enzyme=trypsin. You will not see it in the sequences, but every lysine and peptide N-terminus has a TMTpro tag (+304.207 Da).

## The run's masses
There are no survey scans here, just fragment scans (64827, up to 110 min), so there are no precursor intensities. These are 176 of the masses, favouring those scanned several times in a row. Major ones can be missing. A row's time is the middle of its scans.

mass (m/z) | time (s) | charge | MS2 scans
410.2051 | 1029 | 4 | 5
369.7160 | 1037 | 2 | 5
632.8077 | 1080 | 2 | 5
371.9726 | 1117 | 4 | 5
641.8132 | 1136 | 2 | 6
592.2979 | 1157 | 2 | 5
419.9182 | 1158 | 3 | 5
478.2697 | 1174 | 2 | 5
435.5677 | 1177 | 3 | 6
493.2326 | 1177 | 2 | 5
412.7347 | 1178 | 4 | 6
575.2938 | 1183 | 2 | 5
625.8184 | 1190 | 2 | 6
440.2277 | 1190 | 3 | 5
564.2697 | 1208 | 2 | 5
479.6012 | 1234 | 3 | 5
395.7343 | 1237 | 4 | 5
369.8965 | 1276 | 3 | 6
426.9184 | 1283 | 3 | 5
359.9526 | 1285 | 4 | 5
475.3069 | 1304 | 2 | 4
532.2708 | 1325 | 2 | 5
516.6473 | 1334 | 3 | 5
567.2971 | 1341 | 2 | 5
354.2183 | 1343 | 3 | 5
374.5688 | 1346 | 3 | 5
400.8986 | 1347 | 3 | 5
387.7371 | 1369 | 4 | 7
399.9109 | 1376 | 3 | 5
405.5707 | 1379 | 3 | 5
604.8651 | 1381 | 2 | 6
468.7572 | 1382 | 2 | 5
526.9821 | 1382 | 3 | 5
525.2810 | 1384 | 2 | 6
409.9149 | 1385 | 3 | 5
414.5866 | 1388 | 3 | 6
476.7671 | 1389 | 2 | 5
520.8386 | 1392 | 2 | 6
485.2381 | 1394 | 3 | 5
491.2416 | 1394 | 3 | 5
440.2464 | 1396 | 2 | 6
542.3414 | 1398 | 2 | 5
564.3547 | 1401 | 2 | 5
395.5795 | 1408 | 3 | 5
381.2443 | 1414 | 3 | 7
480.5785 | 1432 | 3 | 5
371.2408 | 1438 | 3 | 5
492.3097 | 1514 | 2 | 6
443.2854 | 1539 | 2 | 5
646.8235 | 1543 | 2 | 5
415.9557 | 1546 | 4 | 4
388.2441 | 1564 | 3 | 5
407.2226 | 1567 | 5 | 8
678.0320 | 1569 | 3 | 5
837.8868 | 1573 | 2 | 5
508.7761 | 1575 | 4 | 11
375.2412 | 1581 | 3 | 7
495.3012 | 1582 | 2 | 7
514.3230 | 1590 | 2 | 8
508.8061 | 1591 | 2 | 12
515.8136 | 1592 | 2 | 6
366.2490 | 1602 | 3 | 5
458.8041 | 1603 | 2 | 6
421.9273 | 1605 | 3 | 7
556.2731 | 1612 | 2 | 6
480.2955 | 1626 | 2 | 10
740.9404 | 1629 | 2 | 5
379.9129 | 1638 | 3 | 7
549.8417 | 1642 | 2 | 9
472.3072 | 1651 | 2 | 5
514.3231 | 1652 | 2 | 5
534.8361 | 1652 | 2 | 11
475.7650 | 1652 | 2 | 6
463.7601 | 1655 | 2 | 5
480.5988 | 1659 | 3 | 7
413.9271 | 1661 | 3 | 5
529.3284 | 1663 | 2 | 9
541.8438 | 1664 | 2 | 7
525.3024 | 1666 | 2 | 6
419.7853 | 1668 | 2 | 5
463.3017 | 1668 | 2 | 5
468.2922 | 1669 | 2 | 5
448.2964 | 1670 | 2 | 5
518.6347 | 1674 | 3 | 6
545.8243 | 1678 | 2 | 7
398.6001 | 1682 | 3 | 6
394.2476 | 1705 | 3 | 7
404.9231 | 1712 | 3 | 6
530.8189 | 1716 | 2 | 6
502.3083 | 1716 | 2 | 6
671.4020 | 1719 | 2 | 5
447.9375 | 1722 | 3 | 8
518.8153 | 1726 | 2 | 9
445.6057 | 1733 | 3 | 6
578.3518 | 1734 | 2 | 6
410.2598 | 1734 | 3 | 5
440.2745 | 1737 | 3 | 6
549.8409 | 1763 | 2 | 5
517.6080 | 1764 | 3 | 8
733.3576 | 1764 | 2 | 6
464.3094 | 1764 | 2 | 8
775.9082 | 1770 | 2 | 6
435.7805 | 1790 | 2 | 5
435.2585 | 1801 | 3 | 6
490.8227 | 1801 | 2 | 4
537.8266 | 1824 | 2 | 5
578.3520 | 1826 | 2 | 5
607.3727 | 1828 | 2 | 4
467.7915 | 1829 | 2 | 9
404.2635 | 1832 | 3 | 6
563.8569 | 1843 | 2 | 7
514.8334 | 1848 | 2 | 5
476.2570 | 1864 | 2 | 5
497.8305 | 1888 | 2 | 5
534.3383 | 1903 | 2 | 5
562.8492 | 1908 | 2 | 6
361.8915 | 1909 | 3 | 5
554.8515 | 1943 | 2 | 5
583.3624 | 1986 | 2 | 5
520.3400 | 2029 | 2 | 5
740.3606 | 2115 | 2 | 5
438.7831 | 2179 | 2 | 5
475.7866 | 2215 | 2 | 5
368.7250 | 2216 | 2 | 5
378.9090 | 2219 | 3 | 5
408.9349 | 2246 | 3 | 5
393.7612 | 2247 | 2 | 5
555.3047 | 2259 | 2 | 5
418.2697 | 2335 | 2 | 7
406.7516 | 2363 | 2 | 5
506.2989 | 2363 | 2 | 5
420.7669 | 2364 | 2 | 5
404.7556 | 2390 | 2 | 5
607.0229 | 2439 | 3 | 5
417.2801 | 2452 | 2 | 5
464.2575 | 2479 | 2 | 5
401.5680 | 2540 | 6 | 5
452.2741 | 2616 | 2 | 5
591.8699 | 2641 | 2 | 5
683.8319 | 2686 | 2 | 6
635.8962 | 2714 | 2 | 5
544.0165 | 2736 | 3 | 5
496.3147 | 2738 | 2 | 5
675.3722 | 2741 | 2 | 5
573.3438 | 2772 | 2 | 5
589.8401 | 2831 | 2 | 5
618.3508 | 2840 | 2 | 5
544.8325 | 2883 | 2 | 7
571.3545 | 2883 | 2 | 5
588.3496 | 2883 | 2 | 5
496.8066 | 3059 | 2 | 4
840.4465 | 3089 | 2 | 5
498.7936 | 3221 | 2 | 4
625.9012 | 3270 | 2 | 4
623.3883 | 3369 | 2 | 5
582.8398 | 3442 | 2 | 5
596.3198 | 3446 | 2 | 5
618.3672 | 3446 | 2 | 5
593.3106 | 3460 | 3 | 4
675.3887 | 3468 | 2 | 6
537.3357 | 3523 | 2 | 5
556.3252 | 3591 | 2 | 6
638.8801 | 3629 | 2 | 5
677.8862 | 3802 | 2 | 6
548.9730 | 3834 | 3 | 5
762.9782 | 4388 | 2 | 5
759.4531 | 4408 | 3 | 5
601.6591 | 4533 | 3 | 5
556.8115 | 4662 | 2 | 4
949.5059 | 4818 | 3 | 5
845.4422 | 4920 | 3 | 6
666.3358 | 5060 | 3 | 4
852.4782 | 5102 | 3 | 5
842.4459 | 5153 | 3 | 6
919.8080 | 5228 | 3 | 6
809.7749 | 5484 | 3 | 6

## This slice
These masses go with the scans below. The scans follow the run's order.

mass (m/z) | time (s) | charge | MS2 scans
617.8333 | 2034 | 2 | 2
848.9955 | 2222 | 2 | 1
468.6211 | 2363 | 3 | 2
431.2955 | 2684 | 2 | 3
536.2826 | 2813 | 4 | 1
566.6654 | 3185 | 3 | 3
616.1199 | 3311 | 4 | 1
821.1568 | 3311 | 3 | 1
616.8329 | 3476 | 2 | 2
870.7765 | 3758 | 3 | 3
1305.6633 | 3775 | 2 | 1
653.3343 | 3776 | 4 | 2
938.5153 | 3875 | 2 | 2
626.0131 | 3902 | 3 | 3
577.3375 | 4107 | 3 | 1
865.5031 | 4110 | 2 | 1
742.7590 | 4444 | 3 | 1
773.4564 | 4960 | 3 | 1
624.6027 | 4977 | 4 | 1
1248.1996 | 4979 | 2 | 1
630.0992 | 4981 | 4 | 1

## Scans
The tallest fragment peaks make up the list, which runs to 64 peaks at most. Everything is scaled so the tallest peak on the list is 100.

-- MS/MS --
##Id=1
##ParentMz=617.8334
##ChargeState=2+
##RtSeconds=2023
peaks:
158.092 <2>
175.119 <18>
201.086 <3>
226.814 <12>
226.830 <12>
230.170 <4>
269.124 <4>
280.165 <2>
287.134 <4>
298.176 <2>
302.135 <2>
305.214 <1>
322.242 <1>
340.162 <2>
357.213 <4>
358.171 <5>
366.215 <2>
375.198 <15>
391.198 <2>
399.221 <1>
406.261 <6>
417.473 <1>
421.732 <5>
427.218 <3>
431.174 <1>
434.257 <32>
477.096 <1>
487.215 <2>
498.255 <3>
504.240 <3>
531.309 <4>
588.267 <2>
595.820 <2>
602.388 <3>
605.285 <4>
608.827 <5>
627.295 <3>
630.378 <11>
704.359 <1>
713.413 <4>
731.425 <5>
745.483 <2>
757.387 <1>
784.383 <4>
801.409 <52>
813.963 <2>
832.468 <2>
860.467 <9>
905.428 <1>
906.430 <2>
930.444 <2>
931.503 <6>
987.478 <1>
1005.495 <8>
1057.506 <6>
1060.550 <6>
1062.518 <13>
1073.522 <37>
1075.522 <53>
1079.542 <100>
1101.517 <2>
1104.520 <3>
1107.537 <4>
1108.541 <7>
Annotation:
  158.092 y(1)-NH3
  175.119 y(1)
  280.165 int PVT-H2O
  287.134 y(2)-NH3
  298.176 int PVT
  302.135 int TEA
  305.214 intact tag
  358.171 y(3)-NH3
  375.198 y(3)
  406.261 a(1)
  427.218 int PVTE
  431.174 int TEAE
  434.257 b(1)
  487.215 y(4)-NH3
  498.255 int PVTEA
  504.240 y(4)
  531.309 b(2)
  588.267 y(5)-NH3
  602.388 a(3)
  605.285 y(5)
  608.827 p-H2O++
  627.295 int PVTEAE
  630.378 b(3)
  704.359 y(6)
  713.413 b(4)-H2O
  731.425 b(4)
  784.383 y(7)-NH3
  801.409 y(7)
  832.468 a(5)
  860.467 b(5)
  931.503 b(6)
  1060.550 b(7)
Peptide candidates:
1) EPVTEAER	99%

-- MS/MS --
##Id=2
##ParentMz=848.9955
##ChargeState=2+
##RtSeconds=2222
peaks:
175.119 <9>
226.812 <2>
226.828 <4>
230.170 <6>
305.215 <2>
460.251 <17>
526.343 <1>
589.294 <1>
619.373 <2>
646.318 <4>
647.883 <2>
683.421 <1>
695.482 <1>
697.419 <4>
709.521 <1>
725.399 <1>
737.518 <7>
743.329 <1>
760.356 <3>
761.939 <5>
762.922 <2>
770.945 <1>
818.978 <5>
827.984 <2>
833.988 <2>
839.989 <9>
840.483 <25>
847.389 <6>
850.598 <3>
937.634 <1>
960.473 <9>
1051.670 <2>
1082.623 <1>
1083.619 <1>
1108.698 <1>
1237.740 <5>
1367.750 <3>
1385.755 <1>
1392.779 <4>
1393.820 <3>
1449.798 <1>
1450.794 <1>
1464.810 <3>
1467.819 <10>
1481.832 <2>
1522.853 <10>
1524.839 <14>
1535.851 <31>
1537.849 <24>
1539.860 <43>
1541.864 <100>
Annotation:
  175.119 y(1)
  305.215 intact tag
  460.251 y(4)
  589.294 y(5)
  619.373 b(6)++
  646.318 y(6)
  647.883 b(7)++
  697.419 b(8)++
  709.521 a(1)
  737.518 b(1)
  743.329 y(7)-NH3
  760.356 y(7)
  761.939 b(9)++
  839.989 p-H2O++
  840.483 p-NH3++
  847.389 y(8)
  850.598 b(2)
  937.634 b(3)
  960.473 y(9)
  1051.670 b(4)
  1108.698 b(5)
  1237.740 b(6)
  1393.820 b(8)
  1522.853 b(9)
Peptide candidates:
1) KISNGEGVER	99%

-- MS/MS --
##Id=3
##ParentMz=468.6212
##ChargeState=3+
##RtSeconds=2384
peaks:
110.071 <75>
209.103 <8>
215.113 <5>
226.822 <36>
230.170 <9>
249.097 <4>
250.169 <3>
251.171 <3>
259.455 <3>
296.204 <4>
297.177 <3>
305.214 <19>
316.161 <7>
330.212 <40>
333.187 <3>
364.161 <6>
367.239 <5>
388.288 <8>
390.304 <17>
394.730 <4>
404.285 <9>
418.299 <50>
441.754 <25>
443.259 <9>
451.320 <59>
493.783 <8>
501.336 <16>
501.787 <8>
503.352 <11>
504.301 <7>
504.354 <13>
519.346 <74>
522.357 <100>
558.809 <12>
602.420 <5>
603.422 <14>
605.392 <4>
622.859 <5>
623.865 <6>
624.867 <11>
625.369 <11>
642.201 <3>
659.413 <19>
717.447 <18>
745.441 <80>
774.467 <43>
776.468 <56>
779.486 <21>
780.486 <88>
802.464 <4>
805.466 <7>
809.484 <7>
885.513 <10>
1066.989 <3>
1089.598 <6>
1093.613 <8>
Annotation:
  110.071 imm(H)
  209.103 int HA
  305.214 intact tag
  330.212 y(3)++
  364.161 int PEH
  390.304 a(1)
  394.730 y(4)++
  418.299 b(1)
  441.754 b(5)++
  443.259 y(5)++
  451.320 y(1)
  493.783 y(6)++
  501.336 b(2)-H2O
  519.346 b(2)
  522.357 y(2)
  659.413 y(3)
  717.447 a(4)
  745.441 b(4)
  885.513 y(5)
Peptide candidates:
1) ITPEHAK	99%

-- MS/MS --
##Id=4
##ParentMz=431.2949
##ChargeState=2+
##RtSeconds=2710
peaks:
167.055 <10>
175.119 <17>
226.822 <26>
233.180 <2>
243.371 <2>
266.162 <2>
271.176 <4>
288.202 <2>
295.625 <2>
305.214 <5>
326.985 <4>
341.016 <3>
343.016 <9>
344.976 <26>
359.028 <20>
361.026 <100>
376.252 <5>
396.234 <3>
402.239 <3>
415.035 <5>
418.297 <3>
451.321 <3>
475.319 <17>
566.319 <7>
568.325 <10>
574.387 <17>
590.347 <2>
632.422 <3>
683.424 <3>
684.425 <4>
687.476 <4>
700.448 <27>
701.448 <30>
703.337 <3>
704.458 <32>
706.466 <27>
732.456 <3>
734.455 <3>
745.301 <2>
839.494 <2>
Annotation: no ion series assigned
Peptide candidates: not identified

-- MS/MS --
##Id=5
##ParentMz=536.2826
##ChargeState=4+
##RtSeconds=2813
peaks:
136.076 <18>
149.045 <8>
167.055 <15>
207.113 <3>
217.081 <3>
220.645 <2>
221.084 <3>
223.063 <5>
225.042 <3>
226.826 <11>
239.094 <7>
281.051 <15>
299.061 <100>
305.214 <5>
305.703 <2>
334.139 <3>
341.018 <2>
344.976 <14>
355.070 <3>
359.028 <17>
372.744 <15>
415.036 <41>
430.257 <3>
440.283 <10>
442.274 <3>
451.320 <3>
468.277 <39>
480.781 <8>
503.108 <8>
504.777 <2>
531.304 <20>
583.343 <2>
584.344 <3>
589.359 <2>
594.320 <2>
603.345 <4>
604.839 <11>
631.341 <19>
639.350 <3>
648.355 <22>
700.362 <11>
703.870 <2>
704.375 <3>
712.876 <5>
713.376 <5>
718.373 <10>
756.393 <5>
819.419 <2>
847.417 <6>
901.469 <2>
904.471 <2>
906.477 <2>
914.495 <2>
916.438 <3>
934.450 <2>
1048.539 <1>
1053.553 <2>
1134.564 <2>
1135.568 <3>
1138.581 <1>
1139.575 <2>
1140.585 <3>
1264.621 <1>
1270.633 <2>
Annotation:
  136.076 imm(Y)
  217.081 int SE
  305.214 intact tag
  372.744 y(3)++
  430.257 y(4)++
  440.283 a(1)
  468.277 b(1)
  480.781 y(5)++
  531.304 y(6)++
  603.345 a(2)
  604.839 y(7)++
  631.341 b(2)
  639.350 y(8)-H2O++
  648.355 y(8)++
  700.362 b(3)-H2O
  703.870 y(9)-H2O++
  704.375 y(9)-H2O++ isotope
  712.876 y(9)++
  713.376 y(9)++ isotope
  718.373 b(3)
  756.393 y(10)++
  819.419 a(4)
  847.417 b(4)
  916.438 b(5)-H2O
  934.450 b(5)
Peptide candidates:
1) YYSESFTTDHKR	99%

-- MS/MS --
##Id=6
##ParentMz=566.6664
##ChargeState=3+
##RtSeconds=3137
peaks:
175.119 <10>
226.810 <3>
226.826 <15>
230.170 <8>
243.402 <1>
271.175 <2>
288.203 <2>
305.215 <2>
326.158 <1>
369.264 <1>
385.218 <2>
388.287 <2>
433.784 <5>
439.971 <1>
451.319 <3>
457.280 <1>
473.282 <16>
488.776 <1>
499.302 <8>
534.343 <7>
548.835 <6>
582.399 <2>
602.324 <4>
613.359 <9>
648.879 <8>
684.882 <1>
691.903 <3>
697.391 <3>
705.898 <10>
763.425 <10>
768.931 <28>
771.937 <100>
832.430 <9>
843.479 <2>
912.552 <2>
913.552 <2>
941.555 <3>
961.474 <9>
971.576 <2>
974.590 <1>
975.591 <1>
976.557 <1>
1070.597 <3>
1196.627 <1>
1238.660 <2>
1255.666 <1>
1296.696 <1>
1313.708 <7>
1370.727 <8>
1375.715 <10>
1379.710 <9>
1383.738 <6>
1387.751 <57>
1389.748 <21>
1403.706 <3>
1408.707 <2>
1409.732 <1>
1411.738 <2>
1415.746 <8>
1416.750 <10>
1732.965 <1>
Annotation:
  175.119 y(1)
  271.175 y(2)-NH3
  288.203 y(2)
  305.215 intact tag
  369.264 b(1)++
  385.218 y(3)-NH3
  433.784 b(2)++
  473.282 y(4)
  499.302 b(3)++
  548.835 b(4)++
  602.324 y(5)
  613.359 b(5)++
  648.879 b(6)++
  697.391 b(7)-NH3++
  705.898 b(7)++
  832.430 y(7)
  961.474 y(8)
Peptide candidates:
1) KEMVEANLR	99%

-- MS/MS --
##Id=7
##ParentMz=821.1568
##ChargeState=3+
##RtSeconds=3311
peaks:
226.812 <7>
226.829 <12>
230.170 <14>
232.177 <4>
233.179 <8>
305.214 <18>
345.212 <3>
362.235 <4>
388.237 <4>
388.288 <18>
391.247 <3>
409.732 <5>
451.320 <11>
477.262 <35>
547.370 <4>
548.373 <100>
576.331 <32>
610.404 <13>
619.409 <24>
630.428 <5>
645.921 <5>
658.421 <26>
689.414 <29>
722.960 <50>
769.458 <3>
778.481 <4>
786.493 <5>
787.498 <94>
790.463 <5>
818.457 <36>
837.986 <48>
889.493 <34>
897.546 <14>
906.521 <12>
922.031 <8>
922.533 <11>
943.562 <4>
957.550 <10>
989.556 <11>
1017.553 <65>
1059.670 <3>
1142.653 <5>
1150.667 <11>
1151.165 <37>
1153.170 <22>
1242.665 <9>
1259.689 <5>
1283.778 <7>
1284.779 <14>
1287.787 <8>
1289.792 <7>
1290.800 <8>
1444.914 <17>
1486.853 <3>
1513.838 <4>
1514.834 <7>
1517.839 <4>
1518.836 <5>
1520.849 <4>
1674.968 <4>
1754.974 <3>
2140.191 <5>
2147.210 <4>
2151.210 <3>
Annotation:
  305.214 intact tag
  362.235 b(1)
  451.320 y(1)
  477.262 b(2)
  548.373 y(2)
  576.331 b(3)
  610.404 y(6)++
  619.409 y(3)
  645.921 y(7)++
  658.421 int PGAK
  689.414 b(4)
  722.960 y(9)++
  778.481 y(10)-NH3++
  787.498 y(5)
  790.463 a(5)
  818.457 b(5)
  837.986 b(11)++
  889.493 b(6)
  922.031 b(13)++
  922.533 b(13)++ isotope
  943.562 y(13)++
  957.550 b(14)++
  989.556 a(7)
  1017.553 b(7)
  1242.665 b(10)
  1444.914 y(9)
  1674.968 b(11)
Peptide candidates:
1) GDVLEAQPGAKPAAPK	99%

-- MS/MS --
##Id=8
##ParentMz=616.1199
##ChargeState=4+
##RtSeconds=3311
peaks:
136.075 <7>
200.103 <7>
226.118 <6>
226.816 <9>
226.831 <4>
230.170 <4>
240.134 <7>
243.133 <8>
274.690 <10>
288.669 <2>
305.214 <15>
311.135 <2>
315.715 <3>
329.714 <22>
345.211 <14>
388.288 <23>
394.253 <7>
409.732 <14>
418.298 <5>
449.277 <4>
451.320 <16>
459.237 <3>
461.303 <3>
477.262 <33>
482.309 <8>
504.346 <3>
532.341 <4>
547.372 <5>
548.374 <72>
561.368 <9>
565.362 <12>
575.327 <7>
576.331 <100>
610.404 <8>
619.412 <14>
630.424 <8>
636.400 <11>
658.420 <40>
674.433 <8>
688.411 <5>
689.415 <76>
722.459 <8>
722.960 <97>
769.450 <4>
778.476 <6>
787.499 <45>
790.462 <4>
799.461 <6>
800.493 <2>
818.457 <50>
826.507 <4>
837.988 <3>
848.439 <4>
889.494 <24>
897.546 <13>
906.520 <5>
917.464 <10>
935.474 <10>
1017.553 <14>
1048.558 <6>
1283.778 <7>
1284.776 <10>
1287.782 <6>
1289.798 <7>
The same neutral mass as scan 7, in a different charge state and at about the same time. Recurring here: that scan's b(7), b(11)++, y(1), y(2), y(3), y(5), y(6)++ and y(9)++.
Annotation:
  200.103 int AQ
  226.118 int QP
  240.134 int PAA
  243.133 int LE
  274.690 y(2)++
  305.214 intact tag
  394.253 y(5)++
  451.320 y(1)
  477.262 b(2)
  482.309 y(9)+++
  504.346 int AK
  548.374 y(2)
  561.368 int GAK
  576.331 b(3)
  610.404 y(6)++
  619.412 y(3)
  658.420 int PGAK
  674.433 y(8)++
  689.415 b(4)
  722.960 y(9)++
  778.476 y(10)-NH3++
  787.499 y(5)
  790.462 a(5)
  818.457 b(5)
  826.507 int PGAKPA
  837.988 b(11)++
  889.494 b(6)
  1017.553 b(7)
Peptide candidates:
1) GDVLEAQPGAKPAAPK	99%

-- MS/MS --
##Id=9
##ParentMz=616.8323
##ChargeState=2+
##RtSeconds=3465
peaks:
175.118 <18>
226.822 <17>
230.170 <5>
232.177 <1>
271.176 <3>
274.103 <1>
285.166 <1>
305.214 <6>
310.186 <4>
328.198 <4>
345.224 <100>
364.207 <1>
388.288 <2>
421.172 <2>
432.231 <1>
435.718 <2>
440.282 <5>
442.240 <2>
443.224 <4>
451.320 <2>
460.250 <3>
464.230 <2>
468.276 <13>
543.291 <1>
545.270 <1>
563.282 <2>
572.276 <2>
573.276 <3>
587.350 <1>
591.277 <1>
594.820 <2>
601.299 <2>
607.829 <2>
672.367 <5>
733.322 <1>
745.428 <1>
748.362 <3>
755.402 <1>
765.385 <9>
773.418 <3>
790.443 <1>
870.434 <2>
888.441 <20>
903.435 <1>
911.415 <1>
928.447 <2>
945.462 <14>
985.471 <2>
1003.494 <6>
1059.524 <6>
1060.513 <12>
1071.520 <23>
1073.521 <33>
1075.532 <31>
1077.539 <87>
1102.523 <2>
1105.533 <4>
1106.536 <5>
Annotation:
  175.118 y(1)
  271.176 y(2)-NH3
  274.103 int GTD
  305.214 intact tag
  328.198 y(3)-NH3
  345.224 y(3)
  421.172 int FGTD
  440.282 a(1)
  442.240 y(4)-H2O
  443.224 y(4)-NH3
  460.250 y(4)
  468.276 b(1)
  543.291 y(5)-H2O
  587.350 a(2)
  601.299 y(6)-NH3
  607.829 p-H2O++
  672.367 b(3)
  748.362 y(7)-NH3
  755.402 b(4)-H2O
  765.385 y(7)
  773.418 b(4)
  870.434 b(5)-H2O
  888.441 b(5)
  945.462 b(6)
Peptide candidates:
1) YFGTDGIR	99%

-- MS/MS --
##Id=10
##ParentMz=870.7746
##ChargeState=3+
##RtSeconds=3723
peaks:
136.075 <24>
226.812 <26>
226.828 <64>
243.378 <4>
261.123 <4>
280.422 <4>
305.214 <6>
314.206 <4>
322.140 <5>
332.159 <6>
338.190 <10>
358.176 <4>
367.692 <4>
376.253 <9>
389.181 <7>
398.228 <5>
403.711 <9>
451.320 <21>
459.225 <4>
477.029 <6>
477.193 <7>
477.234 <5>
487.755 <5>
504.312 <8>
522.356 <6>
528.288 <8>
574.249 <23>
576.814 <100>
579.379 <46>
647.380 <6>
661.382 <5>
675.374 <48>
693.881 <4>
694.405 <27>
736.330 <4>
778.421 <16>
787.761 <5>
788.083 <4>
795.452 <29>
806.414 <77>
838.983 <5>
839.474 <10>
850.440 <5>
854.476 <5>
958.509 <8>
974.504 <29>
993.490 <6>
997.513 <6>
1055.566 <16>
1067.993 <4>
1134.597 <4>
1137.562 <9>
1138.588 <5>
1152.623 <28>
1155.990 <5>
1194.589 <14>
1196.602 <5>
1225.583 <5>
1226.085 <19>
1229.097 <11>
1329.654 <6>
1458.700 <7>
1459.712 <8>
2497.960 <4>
Annotation:
  136.075 imm(Y)
  261.123 int PY
  305.214 intact tag
  322.140 int GYT
  332.159 int PAY
  358.176 int PPY
  376.253 b(1)
  389.181 int PAYG
  398.228 y(5)++
  451.320 y(1)
  459.225 int YTPP
  504.312 b(2)
  522.356 y(2)
  528.288 y(7)++
  574.249 int PPYTD
  576.814 y(8)++
  579.379 y(3)
  647.380 a(4)
  675.374 b(4)
  694.405 y(4)
  778.421 y(5)-NH3
  795.452 y(5)
  806.414 b(5)
  958.509 y(6)
  974.504 b(7)
  1055.566 y(7)
  1137.562 b(8)
  1152.623 y(8)
  1194.589 b(9)
  1458.700 b(11)
  1459.712 b(11) isotope
Peptide candidates:
1) AQGNMPAYGYTPPYTDGAK	99%

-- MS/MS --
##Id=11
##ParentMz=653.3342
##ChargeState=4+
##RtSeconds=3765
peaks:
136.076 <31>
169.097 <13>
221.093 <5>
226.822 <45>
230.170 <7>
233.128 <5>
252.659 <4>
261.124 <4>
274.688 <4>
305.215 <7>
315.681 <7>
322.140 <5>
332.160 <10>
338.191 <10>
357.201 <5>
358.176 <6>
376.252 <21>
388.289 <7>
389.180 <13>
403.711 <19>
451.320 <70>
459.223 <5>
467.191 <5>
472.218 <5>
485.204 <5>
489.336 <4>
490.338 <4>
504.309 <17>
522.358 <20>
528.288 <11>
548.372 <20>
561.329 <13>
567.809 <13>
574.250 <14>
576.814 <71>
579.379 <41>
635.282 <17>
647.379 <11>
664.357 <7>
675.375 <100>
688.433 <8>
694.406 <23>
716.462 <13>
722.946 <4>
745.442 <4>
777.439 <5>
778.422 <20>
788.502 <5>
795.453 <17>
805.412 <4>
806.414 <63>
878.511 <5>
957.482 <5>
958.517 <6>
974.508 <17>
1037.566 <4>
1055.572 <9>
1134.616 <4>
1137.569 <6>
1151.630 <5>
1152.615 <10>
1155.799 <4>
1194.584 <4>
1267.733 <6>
The same neutral mass as scan 10, at another charge. Recurring here: scan 10's y(3), y(4), y(5), y(6), y(7), y(7)++, y(8) and y(8)++.
Annotation:
  136.076 imm(Y)
  169.097 int PA
  221.093 int YG
  233.128 int PY-CO
  261.124 int PY
  305.215 intact tag
  322.140 int GYT
  332.160 int PAY
  358.176 int PPY
  376.252 b(1)
  389.180 int PAYG
  451.320 y(1)
  459.223 int YTPP
  485.204 int YGYT
  504.309 b(2)
  522.358 y(2)
  528.288 y(7)++
  561.329 b(3)
  567.809 y(8)-H2O++
  574.250 int PPYTD
  576.814 y(8)++
  579.379 y(3)
  647.379 a(4)
  675.375 b(4)
  694.406 y(4)
  777.439 y(5)-H2O
  778.422 y(5)-NH3
  795.453 y(5)
  806.414 b(5)
  957.482 b(7)-NH3
  958.517 y(6)
  974.508 b(7)
  1037.566 y(7)-H2O
  1055.572 y(7)
  1134.616 y(8)-H2O
  1137.569 b(8)
  1152.615 y(8)
  1194.584 b(9)
Peptide candidates:
1) AQGNMPAYGYTPPYTDGAK	99%

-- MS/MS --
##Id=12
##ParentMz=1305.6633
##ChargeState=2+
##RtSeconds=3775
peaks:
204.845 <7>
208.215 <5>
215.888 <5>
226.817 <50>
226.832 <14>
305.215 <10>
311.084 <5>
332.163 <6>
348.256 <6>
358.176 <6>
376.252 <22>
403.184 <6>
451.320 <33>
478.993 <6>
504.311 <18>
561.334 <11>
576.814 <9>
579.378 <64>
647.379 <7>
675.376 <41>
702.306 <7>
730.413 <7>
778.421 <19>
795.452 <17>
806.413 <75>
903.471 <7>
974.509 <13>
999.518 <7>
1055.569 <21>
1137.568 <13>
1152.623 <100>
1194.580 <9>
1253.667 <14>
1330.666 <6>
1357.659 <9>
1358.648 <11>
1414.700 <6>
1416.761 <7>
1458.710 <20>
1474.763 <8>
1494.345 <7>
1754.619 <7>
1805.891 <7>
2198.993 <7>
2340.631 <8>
Same neutral mass as scan 11, in a different charge state and at about the same time. Recurring here: scan 11's b(7), b(8), b(9), y(1), y(3), y(5), y(7) and y(8).
Annotation:
  305.215 intact tag
  332.163 int PAY
  348.256 a(1)
  358.176 int PPY
  376.252 b(1)
  451.320 y(1)
  504.311 b(2)
  561.334 b(3)
  579.378 y(3)
  647.379 a(4)
  675.376 b(4)
  778.421 y(5)-NH3
  795.452 y(5)
  806.413 b(5)
  903.471 b(6)
  974.509 b(7)
  1055.569 y(7)
  1137.568 b(8)
  1152.623 y(8)
  1194.580 b(9)
  1253.667 y(9)
  1357.659 b(10)
  1458.710 b(11)
Peptide candidates:
1) AQGNMPAYGYTPPYTDGAK	99%

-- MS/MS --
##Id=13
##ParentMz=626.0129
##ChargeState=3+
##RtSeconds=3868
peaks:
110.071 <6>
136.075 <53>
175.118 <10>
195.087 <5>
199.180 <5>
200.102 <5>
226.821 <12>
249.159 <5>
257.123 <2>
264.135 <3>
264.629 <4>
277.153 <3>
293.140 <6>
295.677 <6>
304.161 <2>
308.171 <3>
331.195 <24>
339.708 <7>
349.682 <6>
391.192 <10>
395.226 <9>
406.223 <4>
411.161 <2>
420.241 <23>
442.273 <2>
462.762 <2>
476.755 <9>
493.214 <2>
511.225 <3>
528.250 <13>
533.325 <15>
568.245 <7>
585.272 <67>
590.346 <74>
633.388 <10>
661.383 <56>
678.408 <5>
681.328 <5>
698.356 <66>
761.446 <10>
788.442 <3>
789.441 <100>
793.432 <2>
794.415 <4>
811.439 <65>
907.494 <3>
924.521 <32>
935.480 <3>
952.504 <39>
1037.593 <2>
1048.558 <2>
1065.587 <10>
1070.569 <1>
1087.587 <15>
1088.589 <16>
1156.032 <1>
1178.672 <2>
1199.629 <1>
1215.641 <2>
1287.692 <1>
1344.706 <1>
Annotation:
  110.071 imm(H)
  136.075 imm(Y)
  175.118 y(1)
  195.087 int GH
  200.102 int AQ
  249.159 int YI-CO
  257.123 int GAQ
  264.629 y(4)++
  277.153 int YI
  293.140 y(5)++
  304.161 y(2)
  308.171 int IGH
  349.682 y(6)++
  391.192 y(3)
  406.223 y(7)++
  411.161 int GHSE
  420.241 b(1)
  462.762 y(8)++
  511.225 y(4)-NH3
  528.250 y(4)
  533.325 b(2)
  568.245 y(5)-NH3
  585.272 y(5)
  590.346 b(3)
  633.388 a(4)
  661.383 b(4)
  681.328 y(6)-NH3
  698.356 y(6)
  761.446 a(5)
  789.441 b(5)
  793.432 y(7)-H2O
  794.415 y(7)-NH3
  811.439 y(7)
  907.494 y(8)-NH3
  924.521 y(8)
  935.480 b(6)-NH3
  952.504 b(6)
  1037.593 a(7)
  1048.558 b(7)-NH3
  1065.587 b(7)
  1070.569 y(9)-NH3
  1087.587 y(9)
  1088.589 y(9) isotope
  1178.672 b(8)
  1215.641 y(10)
Peptide candidates:
1) DIGAQYIIIGHSER	99%

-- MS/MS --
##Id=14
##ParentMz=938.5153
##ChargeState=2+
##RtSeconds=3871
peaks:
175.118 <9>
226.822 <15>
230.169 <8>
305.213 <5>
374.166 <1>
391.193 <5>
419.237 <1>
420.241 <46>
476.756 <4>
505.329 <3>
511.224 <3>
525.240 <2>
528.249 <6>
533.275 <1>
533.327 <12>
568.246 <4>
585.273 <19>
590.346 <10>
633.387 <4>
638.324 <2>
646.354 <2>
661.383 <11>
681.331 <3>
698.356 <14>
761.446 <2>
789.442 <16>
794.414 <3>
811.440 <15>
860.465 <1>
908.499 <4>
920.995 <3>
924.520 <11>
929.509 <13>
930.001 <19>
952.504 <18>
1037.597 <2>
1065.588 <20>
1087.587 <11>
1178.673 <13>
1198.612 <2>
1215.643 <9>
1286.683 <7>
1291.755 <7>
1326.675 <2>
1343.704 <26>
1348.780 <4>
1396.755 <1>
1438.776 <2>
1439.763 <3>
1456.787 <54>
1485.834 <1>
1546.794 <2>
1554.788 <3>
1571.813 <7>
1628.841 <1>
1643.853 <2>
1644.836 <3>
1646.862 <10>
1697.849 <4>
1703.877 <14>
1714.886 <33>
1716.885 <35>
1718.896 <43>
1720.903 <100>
The same neutral mass as scan 13, at another charge and at about the same time. The peaks in common include that scan's y(3), y(4), y(5), y(6), y(7), y(8), y(9) and y(10).
Annotation:
  175.118 y(1)
  305.213 intact tag
  374.166 y(3)-NH3
  391.193 y(3)
  420.241 b(1)
  505.329 a(2)
  511.224 y(4)-NH3
  528.249 y(4)
  533.327 b(2)
  568.246 y(5)-NH3
  585.273 y(5)
  590.346 b(3)
  633.387 a(4)
  661.383 b(4)
  681.331 y(6)-NH3
  698.356 y(6)
  761.446 a(5)
  789.442 b(5)
  794.414 y(7)-NH3
  811.440 y(7)
  924.520 y(8)
  929.509 p-H2O++
  930.001 p-NH3++
  952.504 b(6)
  1037.597 a(7)
  1065.588 b(7)
  1087.587 y(9)
  1178.673 b(8)
  1198.612 y(10)-NH3
  1215.643 y(10)
  1286.683 y(11)
  1291.755 b(9)
  1326.675 y(12)-NH3
  1343.704 y(12)
  1348.780 b(10)
  1438.776 y(13)-H2O
  1439.763 y(13)-NH3
  1456.787 y(13)
  1485.834 b(11)
Peptide candidates:
1) DIGAQYIIIGHSER	99%

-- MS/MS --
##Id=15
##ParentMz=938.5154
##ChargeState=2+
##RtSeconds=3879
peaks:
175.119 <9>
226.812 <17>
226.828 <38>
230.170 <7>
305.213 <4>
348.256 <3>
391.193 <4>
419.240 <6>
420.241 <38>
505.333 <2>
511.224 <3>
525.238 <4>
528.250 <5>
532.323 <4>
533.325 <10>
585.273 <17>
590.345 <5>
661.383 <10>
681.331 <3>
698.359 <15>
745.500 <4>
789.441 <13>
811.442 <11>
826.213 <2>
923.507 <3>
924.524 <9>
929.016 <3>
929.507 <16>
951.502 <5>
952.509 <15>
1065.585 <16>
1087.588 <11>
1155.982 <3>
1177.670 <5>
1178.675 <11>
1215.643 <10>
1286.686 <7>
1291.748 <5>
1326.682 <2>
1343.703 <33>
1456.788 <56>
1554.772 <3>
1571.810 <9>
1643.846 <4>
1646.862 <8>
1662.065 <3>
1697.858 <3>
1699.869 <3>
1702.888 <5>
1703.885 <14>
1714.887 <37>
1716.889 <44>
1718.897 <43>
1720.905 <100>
Same precursor as scan 14 and at about the same time. Recurring here: that scan's y(6), y(7), y(8), y(9), y(10), y(11), y(12) and y(13).
Annotation:
  175.119 y(1)
  305.213 intact tag
  391.193 y(3)
  420.241 b(1)
  505.333 a(2)
  511.224 y(4)-NH3
  528.250 y(4)
  533.325 b(2)
  585.273 y(5)
  590.345 b(3)
  661.383 b(4)
  681.331 y(6)-NH3
  698.359 y(6)
  789.441 b(5)
  811.442 y(7)
  924.524 y(8)
  929.507 p-H2O++
  952.509 b(6)
  1065.585 b(7)
  1087.588 y(9)
  1178.675 b(8)
  1215.643 y(10)
  1286.686 y(11)
  1291.748 b(9)
  1326.682 y(12)-NH3
  1343.703 y(12)
  1456.788 y(13)
Peptide candidates:
1) DIGAQYIIIGHSER	99%

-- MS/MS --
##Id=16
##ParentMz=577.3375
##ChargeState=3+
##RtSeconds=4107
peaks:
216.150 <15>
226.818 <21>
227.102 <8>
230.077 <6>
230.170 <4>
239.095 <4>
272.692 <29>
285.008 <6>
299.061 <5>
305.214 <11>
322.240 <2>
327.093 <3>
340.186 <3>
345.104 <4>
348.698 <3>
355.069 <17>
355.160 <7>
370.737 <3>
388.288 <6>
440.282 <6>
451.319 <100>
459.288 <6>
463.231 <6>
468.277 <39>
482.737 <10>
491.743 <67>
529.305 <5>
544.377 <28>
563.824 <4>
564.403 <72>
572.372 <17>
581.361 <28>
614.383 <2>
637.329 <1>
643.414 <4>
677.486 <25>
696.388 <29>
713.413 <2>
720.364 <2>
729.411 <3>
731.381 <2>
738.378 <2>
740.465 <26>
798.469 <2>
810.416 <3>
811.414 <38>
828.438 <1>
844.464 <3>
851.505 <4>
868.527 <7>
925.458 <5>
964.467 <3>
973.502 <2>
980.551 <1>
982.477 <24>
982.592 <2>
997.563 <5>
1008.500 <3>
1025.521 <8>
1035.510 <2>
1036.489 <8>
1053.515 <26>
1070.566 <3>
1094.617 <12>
Annotation:
  230.077 int DN
  305.214 intact tag
  345.104 int DDN
  440.282 a(1)
  451.319 y(1)
  468.277 b(1)
  564.403 y(2)
  581.361 b(2)
  677.486 y(3)
  696.388 b(3)
  811.414 b(4)
  925.458 b(5)
  964.467 b(6)-H2O
  982.477 b(6)
  1025.521 a(7)
  1035.510 b(7)-H2O
  1036.489 b(7)-NH3
  1053.515 b(7)
Peptide candidates:
1) YIDDNGALLK	99%

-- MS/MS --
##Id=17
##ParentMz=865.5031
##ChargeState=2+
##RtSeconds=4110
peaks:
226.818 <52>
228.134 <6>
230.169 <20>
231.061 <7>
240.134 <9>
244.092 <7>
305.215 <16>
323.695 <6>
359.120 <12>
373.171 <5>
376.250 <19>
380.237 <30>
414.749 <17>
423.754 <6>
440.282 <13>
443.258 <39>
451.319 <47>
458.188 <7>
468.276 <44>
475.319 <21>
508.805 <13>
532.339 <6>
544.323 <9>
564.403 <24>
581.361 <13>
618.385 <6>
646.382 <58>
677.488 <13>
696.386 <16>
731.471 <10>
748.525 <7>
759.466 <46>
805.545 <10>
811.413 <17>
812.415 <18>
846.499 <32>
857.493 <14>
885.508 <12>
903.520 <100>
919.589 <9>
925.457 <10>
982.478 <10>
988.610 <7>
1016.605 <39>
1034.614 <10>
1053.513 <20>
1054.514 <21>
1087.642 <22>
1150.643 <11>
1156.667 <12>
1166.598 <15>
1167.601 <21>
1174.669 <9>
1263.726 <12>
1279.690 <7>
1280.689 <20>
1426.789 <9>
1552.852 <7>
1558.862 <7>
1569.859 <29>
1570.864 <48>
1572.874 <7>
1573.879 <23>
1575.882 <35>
The same neutral mass as scan 16, in a different charge state and at about the same time. The peaks in common include that scan's b(3), b(4), b(5), b(6), b(7), y(1), y(2) and y(3).
Annotation:
  305.215 intact tag
  440.282 a(1)
  451.319 y(1)
  458.188 int IDDN
  468.276 b(1)
  508.805 y(7)-H2O++
  564.403 y(2)
  581.361 b(2)
  677.488 y(3)
  696.386 b(3)
  748.525 y(4)
  805.545 y(5)
  811.413 b(4)
  919.589 y(6)
  925.457 b(5)
  982.478 b(6)
  1016.605 y(7)-H2O
  1034.614 y(7)
  1053.513 b(7)
  1054.514 b(7) isotope
  1166.598 b(8)
  1167.601 b(8) isotope
  1279.690 b(9)
Peptide candidates:
1) YIDDNGALLK	99%

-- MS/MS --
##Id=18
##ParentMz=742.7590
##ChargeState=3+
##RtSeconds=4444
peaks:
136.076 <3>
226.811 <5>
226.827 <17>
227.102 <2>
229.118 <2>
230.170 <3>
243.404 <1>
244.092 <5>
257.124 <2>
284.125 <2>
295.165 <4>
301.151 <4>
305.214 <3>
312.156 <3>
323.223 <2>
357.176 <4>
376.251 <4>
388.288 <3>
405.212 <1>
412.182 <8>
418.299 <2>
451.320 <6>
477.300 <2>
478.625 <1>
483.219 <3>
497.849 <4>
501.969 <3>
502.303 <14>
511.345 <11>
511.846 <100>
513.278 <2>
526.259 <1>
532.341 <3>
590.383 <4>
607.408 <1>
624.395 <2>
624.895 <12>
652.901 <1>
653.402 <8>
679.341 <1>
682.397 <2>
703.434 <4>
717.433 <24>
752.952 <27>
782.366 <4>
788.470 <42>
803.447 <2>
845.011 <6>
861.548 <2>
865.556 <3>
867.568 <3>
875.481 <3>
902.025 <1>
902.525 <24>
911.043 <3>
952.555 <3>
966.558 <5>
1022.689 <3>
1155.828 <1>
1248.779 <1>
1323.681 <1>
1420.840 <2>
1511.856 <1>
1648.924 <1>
Annotation:
  136.076 imm(Y)
  227.102 int PE
  229.118 int LD
  244.092 int DQ
  257.124 int GQA
  284.125 int PEG
  295.165 y(2)
  305.214 intact tag
  357.176 int LDQ
  376.251 b(1)
  405.212 y(3)-H2O
  412.182 int PEGQ
  477.300 b(2)
  483.219 int PEGQA
  511.846 b(4)++
  590.383 b(3)
  624.895 b(6)++
  653.402 b(7)++
  717.433 b(8)++
  752.952 b(9)++
  788.470 b(10)++
  845.011 b(11)++
  875.481 y(13)++
  902.525 b(12)++
  966.558 b(13)++
  1022.689 b(4)
  1248.779 b(6)
Peptide candidates:
1) ATLKPEGQAALDQLY	99%

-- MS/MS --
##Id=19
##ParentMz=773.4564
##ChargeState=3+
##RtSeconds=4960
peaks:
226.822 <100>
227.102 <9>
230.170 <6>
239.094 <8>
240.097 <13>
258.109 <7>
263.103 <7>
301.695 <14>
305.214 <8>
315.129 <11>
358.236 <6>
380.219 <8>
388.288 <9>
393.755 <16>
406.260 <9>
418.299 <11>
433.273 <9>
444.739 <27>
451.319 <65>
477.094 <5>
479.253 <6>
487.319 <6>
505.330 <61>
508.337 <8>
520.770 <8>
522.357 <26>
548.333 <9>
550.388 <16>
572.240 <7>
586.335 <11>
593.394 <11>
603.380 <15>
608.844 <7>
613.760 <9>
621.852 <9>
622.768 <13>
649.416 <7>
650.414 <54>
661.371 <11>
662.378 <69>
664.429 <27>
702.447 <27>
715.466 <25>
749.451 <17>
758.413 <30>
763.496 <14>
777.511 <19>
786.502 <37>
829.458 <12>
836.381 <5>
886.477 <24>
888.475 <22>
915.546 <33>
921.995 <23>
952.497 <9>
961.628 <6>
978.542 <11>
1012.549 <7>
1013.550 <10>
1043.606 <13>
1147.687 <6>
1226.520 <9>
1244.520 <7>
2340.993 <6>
Annotation: no ion series assigned
Peptide candidates: unassigned

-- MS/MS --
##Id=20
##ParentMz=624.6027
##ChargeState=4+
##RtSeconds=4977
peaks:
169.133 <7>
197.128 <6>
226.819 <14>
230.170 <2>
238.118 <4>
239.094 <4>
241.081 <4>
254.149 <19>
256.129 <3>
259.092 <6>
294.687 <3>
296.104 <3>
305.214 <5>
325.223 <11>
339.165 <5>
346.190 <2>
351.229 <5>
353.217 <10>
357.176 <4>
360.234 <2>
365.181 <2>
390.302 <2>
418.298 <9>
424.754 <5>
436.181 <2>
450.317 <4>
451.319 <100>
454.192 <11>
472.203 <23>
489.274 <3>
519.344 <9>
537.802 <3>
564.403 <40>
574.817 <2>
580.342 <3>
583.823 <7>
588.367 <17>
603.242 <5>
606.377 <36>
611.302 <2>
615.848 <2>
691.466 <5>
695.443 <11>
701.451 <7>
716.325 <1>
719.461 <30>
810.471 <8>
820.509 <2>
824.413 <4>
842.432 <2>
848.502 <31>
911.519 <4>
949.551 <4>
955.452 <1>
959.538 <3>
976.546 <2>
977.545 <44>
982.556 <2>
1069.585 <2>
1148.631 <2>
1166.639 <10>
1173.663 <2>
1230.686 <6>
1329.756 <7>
Annotation:
  169.133 int PV-CO
  197.128 int PV
  238.118 int PSA-H2O
  241.081 int EE-H2O
  254.149 int PVG
  256.129 int PSA
  259.092 int EE
  305.214 intact tag
  353.217 int PVGV
  357.176 int PSAT
  390.302 a(1)
  418.298 b(1)
  451.319 y(1)
  472.203 int PSATD
  519.344 b(2)
  564.403 y(2)
  574.817 y(8)-H2O++
  583.823 y(8)++
  588.367 b(3)-H2O
  603.242 int PSATDM
  606.377 b(3)
  691.466 a(4)
  695.443 y(3)
  701.451 b(4)-H2O
  719.461 b(4)
  810.471 y(4)
  820.509 a(5)
  848.502 b(5)
  911.519 y(5)
  949.551 a(6)
  959.538 b(6)-H2O
  977.545 b(6)
  982.556 y(6)
  1069.585 y(7)
  1148.631 y(8)-H2O
  1166.639 y(8)
  1173.663 b(8)
  1230.686 b(9)
  1329.756 b(10)
Peptide candidates:
1) LTSIEEPVGVPSATDMIK	99%

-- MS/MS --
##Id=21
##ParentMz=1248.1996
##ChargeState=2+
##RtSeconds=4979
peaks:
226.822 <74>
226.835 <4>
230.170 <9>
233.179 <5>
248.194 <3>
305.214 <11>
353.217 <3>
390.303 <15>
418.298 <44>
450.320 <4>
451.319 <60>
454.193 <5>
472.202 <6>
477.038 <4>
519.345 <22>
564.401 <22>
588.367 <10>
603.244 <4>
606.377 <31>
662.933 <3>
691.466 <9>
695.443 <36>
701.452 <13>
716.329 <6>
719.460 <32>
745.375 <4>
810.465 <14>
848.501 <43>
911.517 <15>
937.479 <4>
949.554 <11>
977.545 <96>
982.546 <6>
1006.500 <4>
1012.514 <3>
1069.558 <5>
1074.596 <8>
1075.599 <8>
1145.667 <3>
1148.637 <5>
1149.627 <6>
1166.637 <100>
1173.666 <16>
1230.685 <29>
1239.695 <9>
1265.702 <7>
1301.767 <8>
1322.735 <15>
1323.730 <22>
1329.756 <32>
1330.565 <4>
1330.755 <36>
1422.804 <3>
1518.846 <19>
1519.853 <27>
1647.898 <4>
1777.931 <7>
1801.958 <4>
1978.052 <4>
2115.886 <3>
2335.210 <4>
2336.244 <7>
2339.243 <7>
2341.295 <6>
The same neutral mass as scan 20, at another charge and at about the same time. Shared peaks include that scan's b(10), y(1), y(2), y(3), y(4), y(5), y(6) and y(8).
Annotation:
  305.214 intact tag
  353.217 int PVGV
  390.303 a(1)
  418.298 b(1)
  451.319 y(1)
  472.202 int PSATD
  519.345 b(2)
  564.401 y(2)
  588.367 b(3)-H2O
  603.244 int PSATDM
  606.377 b(3)
  691.466 a(4)
  695.443 y(3)
  701.452 b(4)-H2O
  719.460 b(4)
  810.465 y(4)
  848.501 b(5)
  911.517 y(5)
  949.554 a(6)
  977.545 b(6)
  982.546 y(6)
  1074.596 b(7)
  1075.599 b(7) isotope
  1145.667 a(8)
  1148.637 y(8)-H2O
  1166.637 y(8)
  1173.666 b(8)
  1230.685 b(9)
  1265.702 y(9)
  1301.767 a(10)
  1322.735 y(10)
  1323.730 y(10) isotope
  1329.756 b(10)
  1330.755 b(10) isotope
  1518.846 y(12)
  1519.853 y(12) isotope
  1647.898 y(13)
Peptide candidates:
1) LTSIEEPVGVPSATDMIK	99%

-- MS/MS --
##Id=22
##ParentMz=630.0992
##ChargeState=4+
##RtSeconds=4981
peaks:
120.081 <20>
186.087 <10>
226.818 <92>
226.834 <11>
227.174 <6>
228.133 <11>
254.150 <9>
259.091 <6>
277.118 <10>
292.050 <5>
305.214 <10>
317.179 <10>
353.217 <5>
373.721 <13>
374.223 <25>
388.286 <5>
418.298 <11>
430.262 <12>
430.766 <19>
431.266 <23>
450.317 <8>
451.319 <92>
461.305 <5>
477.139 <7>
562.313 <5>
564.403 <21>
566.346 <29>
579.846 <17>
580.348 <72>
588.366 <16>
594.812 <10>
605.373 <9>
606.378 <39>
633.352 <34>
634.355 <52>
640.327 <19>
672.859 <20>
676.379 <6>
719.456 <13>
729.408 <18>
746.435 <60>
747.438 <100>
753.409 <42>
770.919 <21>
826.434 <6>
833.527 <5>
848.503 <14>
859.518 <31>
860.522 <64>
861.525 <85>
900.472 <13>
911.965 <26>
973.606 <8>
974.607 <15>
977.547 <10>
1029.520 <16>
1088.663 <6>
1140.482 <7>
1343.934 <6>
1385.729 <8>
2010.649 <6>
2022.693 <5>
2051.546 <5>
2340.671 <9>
Compared with scan 21, this peptide measures about 21.98 Da heavier. The peaks in common include that scan's b(1), b(3), b(4), b(5), b(6), y(1) and y(2).
Annotation:
  305.214 intact tag
  418.298 b(1)
  451.319 y(1)
  564.403 y(2)
  588.366 b(3)-H2O
  594.812 y(8)++
  606.378 b(3)
  672.859 y(10)++
  719.456 b(4)
  770.919 y(12)++
  826.434 y(13)-H2O++
  848.503 b(5)
  977.547 b(6)
Peptide candidates:
1) LTSIEEPVGVPSATDMIK with a sodium ion in place of a proton (+21.982 Da) (unlocalised)	90%

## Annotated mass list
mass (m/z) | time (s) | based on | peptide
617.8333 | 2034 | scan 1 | EPVTEAER
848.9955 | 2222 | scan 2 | KISNGEGVER
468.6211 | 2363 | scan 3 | ITPEHAK
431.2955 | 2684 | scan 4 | no label
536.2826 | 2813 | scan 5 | YYSESFTTDHKR
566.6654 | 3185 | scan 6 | KEMVEANLR
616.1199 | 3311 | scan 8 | GDVLEAQPGAKPAAPK
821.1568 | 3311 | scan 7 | GDVLEAQPGAKPAAPK
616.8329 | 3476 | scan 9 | YFGTDGIR
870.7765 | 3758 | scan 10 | AQGNMPAYGYTPPYTDGAK
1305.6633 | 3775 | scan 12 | AQGNMPAYGYTPPYTDGAK
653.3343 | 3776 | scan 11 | AQGNMPAYGYTPPYTDGAK
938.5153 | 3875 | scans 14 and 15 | DIGAQYIIIGHSER
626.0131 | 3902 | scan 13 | DIGAQYIIIGHSER
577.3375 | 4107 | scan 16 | YIDDNGALLK
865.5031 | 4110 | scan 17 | YIDDNGALLK
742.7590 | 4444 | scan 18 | ATLKPEGQAALDQLY
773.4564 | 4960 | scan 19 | no label
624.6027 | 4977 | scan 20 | LTSIEEPVGVPSATDMIK
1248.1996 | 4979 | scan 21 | LTSIEEPVGVPSATDMIK
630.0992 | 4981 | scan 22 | LTSIEEPVGVPSATDMIK + a sodium ion in place of a proton (+21.982 Da) (site open)